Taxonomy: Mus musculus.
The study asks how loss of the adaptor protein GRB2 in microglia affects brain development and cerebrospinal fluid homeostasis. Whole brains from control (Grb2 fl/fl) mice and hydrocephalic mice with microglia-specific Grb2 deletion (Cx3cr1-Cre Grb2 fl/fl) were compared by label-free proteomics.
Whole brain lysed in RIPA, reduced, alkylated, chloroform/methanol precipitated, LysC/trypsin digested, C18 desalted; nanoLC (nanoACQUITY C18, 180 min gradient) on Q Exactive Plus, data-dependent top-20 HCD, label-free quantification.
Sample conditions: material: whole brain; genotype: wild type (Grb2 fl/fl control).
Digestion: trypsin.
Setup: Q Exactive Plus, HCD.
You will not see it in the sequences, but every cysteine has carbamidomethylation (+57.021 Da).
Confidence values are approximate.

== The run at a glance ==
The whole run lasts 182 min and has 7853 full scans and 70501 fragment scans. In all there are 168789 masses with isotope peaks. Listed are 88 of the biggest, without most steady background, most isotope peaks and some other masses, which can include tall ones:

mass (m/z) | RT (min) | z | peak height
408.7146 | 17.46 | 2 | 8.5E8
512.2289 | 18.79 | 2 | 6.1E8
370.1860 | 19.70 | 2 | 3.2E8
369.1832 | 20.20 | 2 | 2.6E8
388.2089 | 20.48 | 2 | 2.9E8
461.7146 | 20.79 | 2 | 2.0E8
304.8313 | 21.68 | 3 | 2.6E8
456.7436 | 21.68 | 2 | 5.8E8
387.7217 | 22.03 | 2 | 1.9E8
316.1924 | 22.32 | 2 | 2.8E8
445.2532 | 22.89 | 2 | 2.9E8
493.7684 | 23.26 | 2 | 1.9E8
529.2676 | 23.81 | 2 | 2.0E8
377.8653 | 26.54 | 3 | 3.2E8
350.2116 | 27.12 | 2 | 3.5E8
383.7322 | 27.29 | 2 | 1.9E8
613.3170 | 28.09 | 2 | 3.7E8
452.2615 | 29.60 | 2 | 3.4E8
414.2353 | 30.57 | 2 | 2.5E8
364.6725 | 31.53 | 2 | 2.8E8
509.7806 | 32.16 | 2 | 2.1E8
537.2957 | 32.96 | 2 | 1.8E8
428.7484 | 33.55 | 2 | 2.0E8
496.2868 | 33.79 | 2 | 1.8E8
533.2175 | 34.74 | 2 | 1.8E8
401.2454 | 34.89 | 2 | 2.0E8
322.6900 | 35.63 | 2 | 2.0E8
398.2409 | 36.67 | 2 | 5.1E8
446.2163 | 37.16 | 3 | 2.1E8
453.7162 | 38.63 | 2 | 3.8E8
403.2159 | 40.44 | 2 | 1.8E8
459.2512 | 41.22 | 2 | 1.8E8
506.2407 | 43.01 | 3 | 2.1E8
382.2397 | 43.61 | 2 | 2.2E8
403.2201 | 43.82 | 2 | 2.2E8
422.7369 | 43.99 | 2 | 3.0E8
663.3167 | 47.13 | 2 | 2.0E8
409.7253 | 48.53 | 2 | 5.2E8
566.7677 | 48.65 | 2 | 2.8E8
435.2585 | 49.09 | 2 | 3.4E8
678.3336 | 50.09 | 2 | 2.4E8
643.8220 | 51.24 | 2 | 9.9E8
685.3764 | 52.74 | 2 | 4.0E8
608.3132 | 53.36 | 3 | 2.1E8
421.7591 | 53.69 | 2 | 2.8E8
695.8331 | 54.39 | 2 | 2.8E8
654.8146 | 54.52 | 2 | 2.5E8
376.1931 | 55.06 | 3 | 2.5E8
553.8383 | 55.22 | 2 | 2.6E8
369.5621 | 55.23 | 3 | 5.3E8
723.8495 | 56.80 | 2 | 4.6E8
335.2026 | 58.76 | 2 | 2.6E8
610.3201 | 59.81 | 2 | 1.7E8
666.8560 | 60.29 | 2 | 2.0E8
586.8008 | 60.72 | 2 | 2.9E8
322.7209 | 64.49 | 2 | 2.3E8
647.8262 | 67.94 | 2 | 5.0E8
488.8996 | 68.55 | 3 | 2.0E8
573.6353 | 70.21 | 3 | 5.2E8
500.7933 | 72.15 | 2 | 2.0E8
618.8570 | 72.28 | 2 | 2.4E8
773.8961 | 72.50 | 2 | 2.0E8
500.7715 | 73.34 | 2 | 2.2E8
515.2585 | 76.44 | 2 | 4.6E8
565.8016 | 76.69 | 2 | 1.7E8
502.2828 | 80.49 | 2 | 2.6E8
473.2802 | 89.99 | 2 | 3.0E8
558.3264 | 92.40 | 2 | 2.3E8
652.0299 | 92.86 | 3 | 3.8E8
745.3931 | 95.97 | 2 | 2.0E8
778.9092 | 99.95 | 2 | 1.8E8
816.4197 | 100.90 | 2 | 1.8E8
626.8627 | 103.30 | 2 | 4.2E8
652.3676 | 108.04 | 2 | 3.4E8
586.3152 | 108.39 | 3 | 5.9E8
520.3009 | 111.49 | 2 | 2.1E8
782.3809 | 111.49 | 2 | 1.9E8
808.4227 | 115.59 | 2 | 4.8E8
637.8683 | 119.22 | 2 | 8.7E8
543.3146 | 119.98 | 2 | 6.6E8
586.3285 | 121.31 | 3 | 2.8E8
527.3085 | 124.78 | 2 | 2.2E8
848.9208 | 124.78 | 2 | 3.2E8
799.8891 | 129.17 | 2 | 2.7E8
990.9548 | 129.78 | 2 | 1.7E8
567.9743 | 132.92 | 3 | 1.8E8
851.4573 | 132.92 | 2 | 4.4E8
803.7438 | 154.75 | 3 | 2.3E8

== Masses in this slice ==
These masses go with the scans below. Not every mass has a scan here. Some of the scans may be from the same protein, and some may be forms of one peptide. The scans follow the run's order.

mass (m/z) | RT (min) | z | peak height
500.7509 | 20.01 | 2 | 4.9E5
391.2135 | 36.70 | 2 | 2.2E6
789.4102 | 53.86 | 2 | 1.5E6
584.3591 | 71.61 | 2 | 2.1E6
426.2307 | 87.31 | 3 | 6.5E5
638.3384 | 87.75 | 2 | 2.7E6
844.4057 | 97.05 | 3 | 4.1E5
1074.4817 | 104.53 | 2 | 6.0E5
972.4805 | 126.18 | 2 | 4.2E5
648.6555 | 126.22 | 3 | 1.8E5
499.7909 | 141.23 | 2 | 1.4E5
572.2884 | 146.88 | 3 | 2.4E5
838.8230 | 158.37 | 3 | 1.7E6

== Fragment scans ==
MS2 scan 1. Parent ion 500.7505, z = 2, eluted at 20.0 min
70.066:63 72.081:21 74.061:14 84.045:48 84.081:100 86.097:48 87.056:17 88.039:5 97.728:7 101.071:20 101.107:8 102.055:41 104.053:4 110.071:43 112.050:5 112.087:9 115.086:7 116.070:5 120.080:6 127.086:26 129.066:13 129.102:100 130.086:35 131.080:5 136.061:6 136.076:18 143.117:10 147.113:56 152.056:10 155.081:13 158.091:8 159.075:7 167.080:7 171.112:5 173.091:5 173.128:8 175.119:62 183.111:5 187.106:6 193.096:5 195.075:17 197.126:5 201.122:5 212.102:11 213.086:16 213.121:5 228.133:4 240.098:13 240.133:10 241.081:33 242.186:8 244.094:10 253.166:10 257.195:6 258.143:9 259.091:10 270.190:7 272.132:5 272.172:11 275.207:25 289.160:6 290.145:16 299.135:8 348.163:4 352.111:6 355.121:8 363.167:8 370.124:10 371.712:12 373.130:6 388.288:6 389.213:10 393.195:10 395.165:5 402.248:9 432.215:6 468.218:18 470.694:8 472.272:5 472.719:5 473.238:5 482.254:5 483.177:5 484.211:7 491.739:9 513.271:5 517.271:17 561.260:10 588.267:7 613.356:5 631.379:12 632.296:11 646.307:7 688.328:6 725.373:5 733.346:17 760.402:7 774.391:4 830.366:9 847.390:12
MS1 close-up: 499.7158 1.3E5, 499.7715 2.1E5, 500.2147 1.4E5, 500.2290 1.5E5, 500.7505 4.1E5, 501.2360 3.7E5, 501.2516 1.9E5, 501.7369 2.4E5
Top hit: [-17.0265]-QEEENIKK - firm, 98%
Source protein: Neurobeachin (Nbea, Q9EPN1)
Peak assignments: 147.113 y_1+, 275.207 y_2+, 388.288 y_3+, 631.379 y_5+, 241.081 b_2+, 370.124 b_3+, 129.102 y_1-H2O+, 130.086 y_1-NH3+, 257.195 y_2-H2O+, 352.111 b_3-H2O+, 84.045 a_1+, 213.086 a_2+, 84.081 immonium K-NH3, 86.097 immonium L/I, 87.056 immonium N, 101.071 immonium Q, 101.107 immonium K, 102.055 immonium E
Further peaks fit a co-eluting peptide: GPNSEDLNR/2 at m/z 501.24, with 155.081 b_2+, 175.119 y_1+, 289.160 y_2+, 402.248 y_3+, 517.271 y_4+, 733.346 y_6+, 847.390 y_7+

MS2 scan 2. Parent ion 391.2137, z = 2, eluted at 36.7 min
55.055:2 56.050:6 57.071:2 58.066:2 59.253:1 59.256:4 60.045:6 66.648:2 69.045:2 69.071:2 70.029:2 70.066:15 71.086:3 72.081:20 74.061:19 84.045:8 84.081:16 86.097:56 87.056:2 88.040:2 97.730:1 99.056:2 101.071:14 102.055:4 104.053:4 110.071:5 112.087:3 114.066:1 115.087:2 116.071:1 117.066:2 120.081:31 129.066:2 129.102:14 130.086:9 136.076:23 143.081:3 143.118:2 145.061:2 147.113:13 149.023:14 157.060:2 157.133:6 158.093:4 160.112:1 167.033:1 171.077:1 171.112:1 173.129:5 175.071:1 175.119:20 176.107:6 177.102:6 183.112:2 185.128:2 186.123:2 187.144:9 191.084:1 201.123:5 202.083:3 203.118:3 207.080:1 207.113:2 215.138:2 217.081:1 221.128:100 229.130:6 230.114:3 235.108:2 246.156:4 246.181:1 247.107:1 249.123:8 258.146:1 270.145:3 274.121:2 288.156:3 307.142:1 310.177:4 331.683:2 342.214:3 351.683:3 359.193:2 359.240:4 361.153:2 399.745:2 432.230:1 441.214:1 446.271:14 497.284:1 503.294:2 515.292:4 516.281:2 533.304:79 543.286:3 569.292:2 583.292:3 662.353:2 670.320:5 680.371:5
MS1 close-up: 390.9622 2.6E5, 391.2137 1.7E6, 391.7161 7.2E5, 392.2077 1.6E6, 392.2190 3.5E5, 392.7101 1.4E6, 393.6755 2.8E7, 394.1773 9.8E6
Top hit: TFSSIAR - firm, 99%
Source protein: Neurobeachin (Nbea, Q9EPN1)
Peak assignments: 175.119 y_1+, 246.156 y_2+, 359.240 y_3+, 446.271 y_4+, 533.304 y_5+, 680.371 y_6+, 249.123 b_2+, 158.093 y_1-NH3+, 229.130 y_2-NH3+, 342.214 y_3-NH3+, 515.292 y_5-H2O+, 516.281 y_5-NH3+, 331.683 y_6-H2O++, 74.061 a_1+, 221.128 a_2+, 157.060 internal SS-H2O, 157.133 internal IA-CO, 173.129 internal SI-CO, 175.071 internal SS, 183.112 internal SI-H2O, 185.128 internal IA, 201.123 internal SI, 207.113 internal FS-CO, 235.108 internal FS, 270.145 internal SSI-H2O, 288.156 internal SSI, 359.193 internal SSIA, 60.045 immonium S, 86.097 immonium L/I, 112.087 immonium R-NH3, 120.081 immonium F

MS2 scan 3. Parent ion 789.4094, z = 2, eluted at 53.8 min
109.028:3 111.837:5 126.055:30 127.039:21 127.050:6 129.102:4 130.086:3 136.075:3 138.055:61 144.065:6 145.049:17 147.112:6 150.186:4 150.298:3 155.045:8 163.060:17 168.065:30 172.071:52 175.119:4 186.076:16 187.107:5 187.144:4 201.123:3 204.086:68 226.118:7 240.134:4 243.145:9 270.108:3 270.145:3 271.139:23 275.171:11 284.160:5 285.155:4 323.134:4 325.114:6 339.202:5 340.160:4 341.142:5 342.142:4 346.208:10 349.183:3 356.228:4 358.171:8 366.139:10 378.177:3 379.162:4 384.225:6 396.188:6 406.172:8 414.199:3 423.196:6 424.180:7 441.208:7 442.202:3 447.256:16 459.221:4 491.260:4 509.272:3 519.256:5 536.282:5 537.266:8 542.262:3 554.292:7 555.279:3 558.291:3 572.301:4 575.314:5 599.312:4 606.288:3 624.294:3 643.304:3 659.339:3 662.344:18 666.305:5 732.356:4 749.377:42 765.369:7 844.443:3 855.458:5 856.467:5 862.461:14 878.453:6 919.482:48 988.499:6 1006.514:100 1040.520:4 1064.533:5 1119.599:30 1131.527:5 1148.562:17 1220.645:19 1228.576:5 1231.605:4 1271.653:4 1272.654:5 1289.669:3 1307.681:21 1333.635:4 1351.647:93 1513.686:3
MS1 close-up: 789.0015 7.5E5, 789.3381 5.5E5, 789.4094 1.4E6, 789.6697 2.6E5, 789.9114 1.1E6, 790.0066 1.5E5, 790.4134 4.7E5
Top hit: GNVSTISGLSSQTAGAK - firm, 99%
Source protein: Neurobeachin (Nbea, Q9EPN1)
Peak assignments: 147.112 y_1+, 275.171 y_3+, 346.208 y_4+, 447.256 y_5+, 575.314 y_6+, 662.344 y_7+, 749.377 y_8+, 862.461 y_9+, 919.482 y_10+, 1006.514 y_11+, 1119.599 y_12+, 1220.645 y_13+, 1307.681 y_14+, 172.071 b_2+, 271.139 b_3+, 358.171 b_4+, 459.221 b_5+, 572.301 b_6+, 659.339 b_7+, 129.102 y_1-H2O+, 130.086 y_1-NH3+, 201.123 y_2-NH3+, 558.291 y_6-NH3+, 732.356 y_8-NH3+, 844.443 y_9-H2O+, 988.499 y_11-H2O+, 1289.669 y_14-H2O+, 155.045 b_2-NH3+, 340.160 b_4-H2O+, 341.142 b_4-NH3+, 441.208 b_5-H2O+, 554.292 b_6-H2O+, 555.279 b_6-NH3+, 243.145 a_3+, 187.107 internal VS

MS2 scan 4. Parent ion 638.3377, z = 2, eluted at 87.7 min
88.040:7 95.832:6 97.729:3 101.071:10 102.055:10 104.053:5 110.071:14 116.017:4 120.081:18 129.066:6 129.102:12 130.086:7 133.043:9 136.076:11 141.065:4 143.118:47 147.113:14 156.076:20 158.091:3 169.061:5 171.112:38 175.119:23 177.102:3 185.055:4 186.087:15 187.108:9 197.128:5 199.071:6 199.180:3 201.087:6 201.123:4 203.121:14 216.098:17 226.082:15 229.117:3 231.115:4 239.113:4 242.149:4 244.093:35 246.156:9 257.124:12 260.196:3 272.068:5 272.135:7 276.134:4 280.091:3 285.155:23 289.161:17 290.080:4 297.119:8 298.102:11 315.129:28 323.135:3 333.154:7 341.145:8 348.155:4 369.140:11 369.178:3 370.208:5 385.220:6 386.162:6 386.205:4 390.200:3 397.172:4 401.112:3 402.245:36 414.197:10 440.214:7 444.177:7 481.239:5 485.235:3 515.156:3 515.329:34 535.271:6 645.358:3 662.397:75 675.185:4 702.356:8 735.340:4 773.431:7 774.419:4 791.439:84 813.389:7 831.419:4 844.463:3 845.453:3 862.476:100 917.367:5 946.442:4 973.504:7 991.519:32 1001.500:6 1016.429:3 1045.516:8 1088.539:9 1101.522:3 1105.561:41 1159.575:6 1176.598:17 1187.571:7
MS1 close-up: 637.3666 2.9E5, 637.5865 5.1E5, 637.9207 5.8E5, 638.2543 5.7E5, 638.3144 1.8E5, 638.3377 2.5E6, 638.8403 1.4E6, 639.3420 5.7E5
Top hit: VANEAEFILNR - firm, 99%
Source protein: Neurobeachin (Nbea, Q9EPN1)
Peak assignments: 175.119 y_1+, 289.161 y_2+, 402.245 y_3+, 515.329 y_4+, 662.397 y_5+, 791.439 y_6+, 862.476 y_7+, 991.519 y_8+, 1105.561 y_9+, 1176.598 y_10+, 171.112 b_2+, 285.155 b_3+, 414.197 b_4+, 485.235 b_5+, 158.091 y_1-NH3+, 272.135 y_2-NH3+, 385.220 y_3-NH3+, 773.431 y_6-H2O+, 774.419 y_6-NH3+, 844.463 y_7-H2O+, 845.453 y_7-NH3+, 973.504 y_8-H2O+, 1088.539 y_9-NH3+, 1159.575 y_10-NH3+, 397.172 b_4-NH3+, 143.118 a_2+, 386.205 a_4+, 186.087 internal AN, 201.087 internal EA, 216.098 internal NE-CO, 226.082 internal NE-H2O, 244.093 internal NE, 297.119 internal ANE-H2O, 315.129 internal ANE, 348.155 internal AEF, 390.200 internal EFI, 102.055 immonium E, 120.081 immonium F

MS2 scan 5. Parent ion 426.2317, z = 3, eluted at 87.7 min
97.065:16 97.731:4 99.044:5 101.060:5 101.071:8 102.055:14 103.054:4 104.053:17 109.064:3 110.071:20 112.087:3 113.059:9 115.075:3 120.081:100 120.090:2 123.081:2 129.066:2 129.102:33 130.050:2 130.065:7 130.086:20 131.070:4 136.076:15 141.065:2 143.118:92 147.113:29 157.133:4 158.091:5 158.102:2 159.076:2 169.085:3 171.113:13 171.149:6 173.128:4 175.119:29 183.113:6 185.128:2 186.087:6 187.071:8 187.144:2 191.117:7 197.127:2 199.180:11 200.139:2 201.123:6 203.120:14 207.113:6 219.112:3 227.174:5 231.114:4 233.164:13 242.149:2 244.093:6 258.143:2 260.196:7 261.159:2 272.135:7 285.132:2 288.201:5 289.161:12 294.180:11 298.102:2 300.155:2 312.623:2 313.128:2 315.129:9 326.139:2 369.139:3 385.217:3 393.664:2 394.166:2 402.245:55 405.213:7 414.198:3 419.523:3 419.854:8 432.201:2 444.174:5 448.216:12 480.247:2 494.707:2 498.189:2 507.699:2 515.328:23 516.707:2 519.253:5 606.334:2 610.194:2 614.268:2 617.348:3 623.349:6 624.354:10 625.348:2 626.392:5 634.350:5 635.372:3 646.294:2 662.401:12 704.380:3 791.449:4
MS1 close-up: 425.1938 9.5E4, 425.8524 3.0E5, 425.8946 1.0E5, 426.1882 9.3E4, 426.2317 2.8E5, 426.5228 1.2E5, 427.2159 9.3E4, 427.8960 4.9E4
Top hit: VANEAEFILNR picked at isotope +1 - good, 90%
Source protein: Neurobeachin (Nbea, Q9EPN1)
Peak assignments: 175.119 y_1+, 289.161 y_2+, 402.245 y_3+, 515.328 y_4+, 662.401 y_5+, 791.449 y_6+, 171.113 b_2+, 414.198 b_4+, 158.091 y_1-NH3+, 272.135 y_2-NH3+, 385.217 y_3-NH3+, 143.118 a_2+, 186.087 internal AN, 199.180 internal IL-CO, 227.174 internal IL, 233.164 internal FI-CO, 244.093 internal NE, 261.159 internal FI, 315.129 internal ANE, 444.174 internal NEAE, 102.055 immonium E, 112.087 immonium R-NH3, 120.081 immonium F

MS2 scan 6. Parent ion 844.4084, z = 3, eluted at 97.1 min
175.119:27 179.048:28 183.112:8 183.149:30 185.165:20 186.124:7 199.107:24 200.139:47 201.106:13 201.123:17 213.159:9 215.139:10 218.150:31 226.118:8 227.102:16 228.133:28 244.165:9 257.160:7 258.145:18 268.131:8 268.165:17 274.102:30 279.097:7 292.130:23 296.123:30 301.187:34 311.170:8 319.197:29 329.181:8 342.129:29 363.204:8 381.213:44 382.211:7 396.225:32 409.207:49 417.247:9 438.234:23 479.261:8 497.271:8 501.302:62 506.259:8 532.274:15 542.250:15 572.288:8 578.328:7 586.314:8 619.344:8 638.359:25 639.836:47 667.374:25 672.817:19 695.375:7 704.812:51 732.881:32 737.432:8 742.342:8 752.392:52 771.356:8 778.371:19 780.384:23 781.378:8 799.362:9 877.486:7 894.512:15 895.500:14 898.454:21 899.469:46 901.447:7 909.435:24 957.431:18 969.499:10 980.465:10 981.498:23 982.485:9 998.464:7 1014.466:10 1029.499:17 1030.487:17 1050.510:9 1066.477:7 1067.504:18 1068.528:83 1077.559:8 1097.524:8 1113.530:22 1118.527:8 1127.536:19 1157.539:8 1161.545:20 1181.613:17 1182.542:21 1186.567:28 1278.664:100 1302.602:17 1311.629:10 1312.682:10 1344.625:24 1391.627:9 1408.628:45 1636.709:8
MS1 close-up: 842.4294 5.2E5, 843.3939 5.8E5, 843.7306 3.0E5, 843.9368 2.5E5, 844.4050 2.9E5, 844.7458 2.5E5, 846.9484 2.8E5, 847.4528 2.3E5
Top hit: NLPAVQTVAPMPEDSAENM[+15.9949]SITAK picked at isotope +1 - fair, 80%; NLPAVQ[+0.9840]TVAPMPEDSAENM[+15.9949]SITAK - speculative, 10%
Source protein: Neurobeachin (Nbea, Q9EPN1)
Peak assignments under the best match: 218.150 y_2+, 319.197 y_3+, 780.384 y_7+, 909.435 y_8+, 980.465 y_9+, 1067.504 y_10+, 1182.542 y_11+, 1408.628 y_13+, 704.812 y_13++, 1636.709 y_15+, 228.133 b_2+, 396.225 b_4+, 894.512 b_9+, 201.123 y_2-NH3+, 301.187 y_3-H2O+, 501.302 y_5-H2O+, 1118.527 y_11-CH4SO+, 1344.625 y_13-CH4SO+, 1391.627 y_13-NH3+, 672.817 y_13-CH4SO++, 877.486 b_9-NH3+, 200.139 a_2+, 268.165 internal PAV, 274.102 internal DSA, 311.170 internal VQT-H2O, 329.181 internal VQT, 342.129 internal PED, 497.271 internal PAVQT

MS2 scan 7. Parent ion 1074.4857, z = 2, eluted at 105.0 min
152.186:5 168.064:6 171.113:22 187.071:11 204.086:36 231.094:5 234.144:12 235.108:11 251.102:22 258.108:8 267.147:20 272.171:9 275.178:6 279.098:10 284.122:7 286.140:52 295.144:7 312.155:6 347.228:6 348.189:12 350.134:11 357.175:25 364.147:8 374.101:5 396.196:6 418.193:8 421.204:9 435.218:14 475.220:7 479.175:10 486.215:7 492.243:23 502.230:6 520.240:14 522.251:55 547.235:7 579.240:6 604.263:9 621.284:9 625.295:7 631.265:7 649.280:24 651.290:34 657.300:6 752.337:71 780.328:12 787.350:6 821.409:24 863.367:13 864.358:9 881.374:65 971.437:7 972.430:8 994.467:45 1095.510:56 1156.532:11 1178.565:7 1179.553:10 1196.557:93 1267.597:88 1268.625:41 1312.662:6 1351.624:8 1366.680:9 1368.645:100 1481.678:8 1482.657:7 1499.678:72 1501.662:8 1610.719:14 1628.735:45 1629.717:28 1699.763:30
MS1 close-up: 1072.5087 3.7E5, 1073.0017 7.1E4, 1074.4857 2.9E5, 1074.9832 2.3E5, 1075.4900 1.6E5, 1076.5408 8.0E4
Top hit: GLDYAEMTATTLETESSNSK - firm, 99%
Source protein: Neurobeachin (Nbea, Q9EPN1)
Peak assignments: 234.144 y_2+, 348.189 y_3+, 435.218 y_4+, 522.251 y_5+, 651.290 y_6+, 752.337 y_7+, 994.467 y_9+, 1095.510 y_10+, 1196.557 y_11+, 1368.645 y_13+, 1499.678 y_14+, 1628.735 y_15+, 1699.763 y_16+, 171.113 b_2+, 286.140 b_3+, 520.240 b_5+, 649.280 b_6+, 780.328 b_7+, 881.374 b_8+, 1267.597 b_12+, 418.193 y_4-NH3+, 864.358 y_8-NH3+, 1178.565 y_11-H2O+, 1179.553 y_11-NH3+, 625.295 y_12-H2O++, 1351.624 y_13-NH3+, 1481.678 y_14-H2O+, 1482.657 y_14-NH3+, 1610.719 y_15-H2O+, 502.230 b_5-H2O+, 631.265 b_6-H2O+, 863.367 b_8-H2O+, 492.243 a_5+, 621.284 a_6+, 235.108 internal YA, 251.102 internal DY-CO, 279.098 internal DY, 350.134 internal DYA, 364.147 internal YAE, 479.175 internal DYAE

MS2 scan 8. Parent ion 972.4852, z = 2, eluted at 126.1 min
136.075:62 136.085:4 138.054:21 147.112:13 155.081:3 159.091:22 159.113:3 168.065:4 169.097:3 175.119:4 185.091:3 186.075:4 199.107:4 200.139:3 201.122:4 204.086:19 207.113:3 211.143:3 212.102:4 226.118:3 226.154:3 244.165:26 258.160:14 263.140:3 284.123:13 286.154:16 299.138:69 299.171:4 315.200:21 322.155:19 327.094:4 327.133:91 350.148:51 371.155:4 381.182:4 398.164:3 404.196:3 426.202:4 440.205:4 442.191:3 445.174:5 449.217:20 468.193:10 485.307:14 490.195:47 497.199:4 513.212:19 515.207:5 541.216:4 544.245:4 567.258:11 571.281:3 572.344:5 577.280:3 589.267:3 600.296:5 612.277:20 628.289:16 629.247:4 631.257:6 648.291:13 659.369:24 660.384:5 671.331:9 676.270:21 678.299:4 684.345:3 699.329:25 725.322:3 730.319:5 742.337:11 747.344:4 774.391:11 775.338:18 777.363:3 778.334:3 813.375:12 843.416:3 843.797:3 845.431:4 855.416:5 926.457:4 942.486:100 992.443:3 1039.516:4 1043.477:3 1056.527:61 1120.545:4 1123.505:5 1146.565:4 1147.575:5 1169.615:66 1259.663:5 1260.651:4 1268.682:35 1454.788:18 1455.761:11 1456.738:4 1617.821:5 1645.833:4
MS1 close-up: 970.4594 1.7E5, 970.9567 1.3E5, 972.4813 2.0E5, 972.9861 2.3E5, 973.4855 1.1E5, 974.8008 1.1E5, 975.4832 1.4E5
Top hit: YYYWVINPADSSGIAPK - firm, 99%
Source protein: Neurobeachin (Nbea, Q9EPN1)
Peak assignments: 147.112 y_1+, 244.165 y_2+, 315.200 y_3+, 485.307 y_5+, 572.344 y_6+, 659.369 y_7+, 774.391 y_8+, 845.431 y_9+, 942.486 y_10+, 1056.527 y_11+, 1169.615 y_12+, 1268.682 y_13+, 1617.821 y_15+, 327.133 b_2+, 490.195 b_3+, 676.270 b_4+, 775.338 b_5+, 226.154 y_2-H2O+, 299.138 a_2+, 747.344 a_5+, 169.097 internal PA, 212.102 internal NP, 258.160 internal WV-CO, 284.123 internal PAD, 286.154 internal WV, 322.155 internal YW-CO, 350.148 internal YW, 371.155 internal PADS, 398.164 internal NPAD, 449.217 internal YWV, 513.212 internal YYW, 515.207 internal PADSSG, 612.277 internal YYWV, 136.075 immonium Y, 159.091 immonium W

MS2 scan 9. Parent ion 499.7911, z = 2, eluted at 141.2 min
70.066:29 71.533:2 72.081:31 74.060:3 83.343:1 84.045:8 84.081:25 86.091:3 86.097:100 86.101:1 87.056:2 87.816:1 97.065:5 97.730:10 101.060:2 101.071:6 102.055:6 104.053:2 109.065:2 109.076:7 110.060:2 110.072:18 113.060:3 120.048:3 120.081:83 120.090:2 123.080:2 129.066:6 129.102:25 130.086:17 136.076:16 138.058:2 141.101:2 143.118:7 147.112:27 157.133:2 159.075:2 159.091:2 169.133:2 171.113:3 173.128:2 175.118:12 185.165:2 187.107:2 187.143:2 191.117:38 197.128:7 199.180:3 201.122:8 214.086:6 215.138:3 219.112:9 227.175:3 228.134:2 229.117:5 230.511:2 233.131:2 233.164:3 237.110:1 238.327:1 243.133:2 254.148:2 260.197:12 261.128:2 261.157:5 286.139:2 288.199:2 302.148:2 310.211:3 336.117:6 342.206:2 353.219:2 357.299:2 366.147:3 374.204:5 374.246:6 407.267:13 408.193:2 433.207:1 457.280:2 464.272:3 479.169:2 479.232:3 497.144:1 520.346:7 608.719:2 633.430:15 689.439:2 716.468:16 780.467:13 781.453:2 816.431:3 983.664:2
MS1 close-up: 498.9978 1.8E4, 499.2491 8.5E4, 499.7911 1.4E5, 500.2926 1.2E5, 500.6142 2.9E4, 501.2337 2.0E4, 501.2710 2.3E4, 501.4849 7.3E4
Top hit: AFM[+15.9949]LLFLK - firm, 99%
Source protein: Neurobeachin (Nbea, Q9EPN1)
Peak assignments: 147.112 y_1+, 260.197 y_2+, 407.267 y_3+, 520.346 y_4+, 633.430 y_5+, 780.467 y_6+, 464.272 y_7++, 219.112 b_2+, 366.147 b_3+, 479.232 b_4+, 129.102 y_1-H2O+, 130.086 y_1-NH3+, 716.468 y_6-CH4SO+, 302.148 b_3-CH4SO+, 191.117 a_2+, 199.180 internal LL-CO, 227.175 internal LL, 233.131 internal M[+15.9949]L-CO, 233.164 internal LF-CO, 261.128 internal M[+15.9949]L, 261.157 internal LF, 374.246 internal LLF, 408.193 internal FM[+15.9949]L, 84.081 immonium K-NH3, 86.097 immonium L/I, 104.053 immonium M, 120.081 immonium F

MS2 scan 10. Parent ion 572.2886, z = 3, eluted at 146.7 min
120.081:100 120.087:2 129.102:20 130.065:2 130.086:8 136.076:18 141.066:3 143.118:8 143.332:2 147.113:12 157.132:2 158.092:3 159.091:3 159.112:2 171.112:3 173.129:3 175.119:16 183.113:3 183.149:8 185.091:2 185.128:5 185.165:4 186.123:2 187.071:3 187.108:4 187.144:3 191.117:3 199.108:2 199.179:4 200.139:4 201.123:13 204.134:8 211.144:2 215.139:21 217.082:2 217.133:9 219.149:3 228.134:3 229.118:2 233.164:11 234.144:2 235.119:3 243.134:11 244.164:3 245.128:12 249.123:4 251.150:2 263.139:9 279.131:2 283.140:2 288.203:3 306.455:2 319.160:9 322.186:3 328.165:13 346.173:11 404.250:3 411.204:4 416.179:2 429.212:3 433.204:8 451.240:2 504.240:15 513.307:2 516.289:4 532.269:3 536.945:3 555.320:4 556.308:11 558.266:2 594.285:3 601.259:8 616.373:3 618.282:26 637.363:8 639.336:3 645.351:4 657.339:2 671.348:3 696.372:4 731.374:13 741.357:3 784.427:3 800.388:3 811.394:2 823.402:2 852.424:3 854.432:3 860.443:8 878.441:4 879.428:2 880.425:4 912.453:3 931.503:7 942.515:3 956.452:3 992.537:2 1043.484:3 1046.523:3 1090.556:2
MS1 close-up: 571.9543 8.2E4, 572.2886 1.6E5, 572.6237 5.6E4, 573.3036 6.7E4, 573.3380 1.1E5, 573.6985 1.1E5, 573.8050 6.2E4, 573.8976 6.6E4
Top hit: IEPFTTFFLNANDGK picked at isotope +1 - firm, 99%
Source protein: Neurobeachin (Nbea, Q9EPN1)
Peak assignments: 147.113 y_1+, 204.134 y_2+, 319.160 y_3+, 433.204 y_4+, 504.240 y_5+, 618.282 y_6+, 731.374 y_7+, 878.441 y_8+, 243.134 b_2+, 129.102 y_1-H2O+, 130.086 y_1-NH3+, 186.123 y_2-H2O+, 187.108 y_2-NH3+, 416.179 y_4-NH3+, 601.259 y_6-NH3+, 215.139 a_2+, 200.139 internal LN-CO, 217.133 internal PF-CO, 228.134 internal LN, 245.128 internal PF, 249.123 internal FT, 328.165 internal PFT-H2O, 346.173 internal PFT, 741.357 internal PFTTFF, 120.081 immonium F

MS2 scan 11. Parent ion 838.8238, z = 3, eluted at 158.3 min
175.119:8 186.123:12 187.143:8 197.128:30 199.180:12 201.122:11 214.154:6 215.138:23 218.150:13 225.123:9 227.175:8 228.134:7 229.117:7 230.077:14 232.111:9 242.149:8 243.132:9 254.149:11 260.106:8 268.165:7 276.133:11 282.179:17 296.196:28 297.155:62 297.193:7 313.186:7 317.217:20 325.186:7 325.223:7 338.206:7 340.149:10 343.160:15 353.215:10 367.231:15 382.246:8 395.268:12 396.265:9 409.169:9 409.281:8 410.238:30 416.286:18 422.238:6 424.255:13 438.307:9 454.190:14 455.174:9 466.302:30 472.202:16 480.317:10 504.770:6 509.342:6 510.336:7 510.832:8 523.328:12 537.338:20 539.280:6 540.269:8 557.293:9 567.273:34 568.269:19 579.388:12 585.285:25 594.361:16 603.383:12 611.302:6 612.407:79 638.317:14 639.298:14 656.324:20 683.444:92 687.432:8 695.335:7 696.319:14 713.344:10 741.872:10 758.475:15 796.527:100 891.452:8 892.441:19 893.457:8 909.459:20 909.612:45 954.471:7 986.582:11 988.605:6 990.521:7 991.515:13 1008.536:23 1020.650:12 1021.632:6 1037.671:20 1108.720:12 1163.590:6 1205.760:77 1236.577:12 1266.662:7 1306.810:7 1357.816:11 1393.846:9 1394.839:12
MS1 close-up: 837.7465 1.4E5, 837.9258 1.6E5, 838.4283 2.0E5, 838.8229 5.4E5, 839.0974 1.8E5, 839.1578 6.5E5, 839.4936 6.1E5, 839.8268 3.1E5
Top hit: EIDNLAGPVVLSTPAQLIAPVVVAK - firm, 99%
Source protein: Neurobeachin (Nbea, Q9EPN1)
Peak assignments: 218.150 y_2+, 317.217 y_3+, 416.286 y_4+, 612.407 y_6+, 683.444 y_7+, 796.527 y_8+, 909.612 y_9+, 1037.671 y_10+, 1205.760 y_12+, 603.383 y_12++, 1306.810 y_13+, 1393.846 y_14+, 243.132 b_2+, 472.202 b_4+, 585.285 b_5+, 656.324 b_6+, 713.344 b_7+, 909.459 b_9+, 1008.536 b_10+, 201.122 y_2-NH3+, 1020.650 y_10-NH3+, 225.123 b_2-H2O+, 340.149 b_3-H2O+, 454.190 b_4-H2O+, 455.174 b_4-NH3+, 567.273 b_5-H2O+, 638.317 b_6-H2O+, 639.298 b_6-NH3+, 695.335 b_7-H2O+, 696.319 b_7-NH3+, 891.452 b_9-H2O+, 892.441 b_9-NH3+, 990.521 b_10-H2O+, 991.515 b_10-NH3+, 215.138 a_2+, 557.293 a_5+, 197.128 internal PV, 199.180 internal LI-CO, 214.154 internal QL-CO, 227.175 internal LI, 228.134 internal NL, 229.117 internal ID, 230.077 internal DN, 242.149 internal QL, 254.149 internal GPV, 268.165 internal APV, 282.179 internal IAP, 296.196 internal PVV, 297.155 internal PAQ, 313.186 internal AQL, 325.186 internal AGPV, 343.160 internal IDN, 353.215 internal GPVV, 367.231 internal APVV, 395.268 internal LIAP, 409.281 internal PVVL, 410.238 internal PAQL, 466.302 internal PVVVA, 594.361 internal PAQLIA, 1394.839 y_14+ isotope

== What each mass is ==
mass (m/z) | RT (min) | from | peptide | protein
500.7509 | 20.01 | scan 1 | [-17.0265]-QEEENIKK | Nbea
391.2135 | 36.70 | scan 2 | TFSSIAR | Nbea
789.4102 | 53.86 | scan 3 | GNVSTISGLSSQTAGAK | Nbea
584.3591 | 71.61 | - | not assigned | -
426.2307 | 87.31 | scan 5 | VANEAEFILNR picked at isotope +1 | Nbea
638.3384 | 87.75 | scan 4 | VANEAEFILNR | Nbea
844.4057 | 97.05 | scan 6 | NLPAVQTVAPMPEDSAENM[+15.9949]SITAK picked at isotope +1 (uncertain) | Nbea
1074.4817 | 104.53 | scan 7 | GLDYAEMTATTLETESSNSK | Nbea
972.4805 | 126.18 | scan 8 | YYYWVINPADSSGIAPK | Nbea
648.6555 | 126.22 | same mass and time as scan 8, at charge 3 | YYYWVINPADSSGIAPK | Nbea
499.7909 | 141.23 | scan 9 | AFM[+15.9949]LLFLK | Nbea
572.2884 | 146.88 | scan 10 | IEPFTTFFLNANDGK picked at isotope +1 | Nbea
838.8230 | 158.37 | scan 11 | EIDNLAGPVVLSTPAQLIAPVVVAK | Nbea

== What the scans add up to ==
- Scans 1, 2, 3, 4, 5, 6, 7, 8, 9, 10 and 11: 10 peptides of Neurobeachin (Nbea, Q9EPN1). These scans cover residues 639-655, 672-679, 958-965, 969-985, 1221-1240, 1854-1877, 1971-1981, 2134-2158, 2382-2396 and 2403-2409 of its 2936 residues.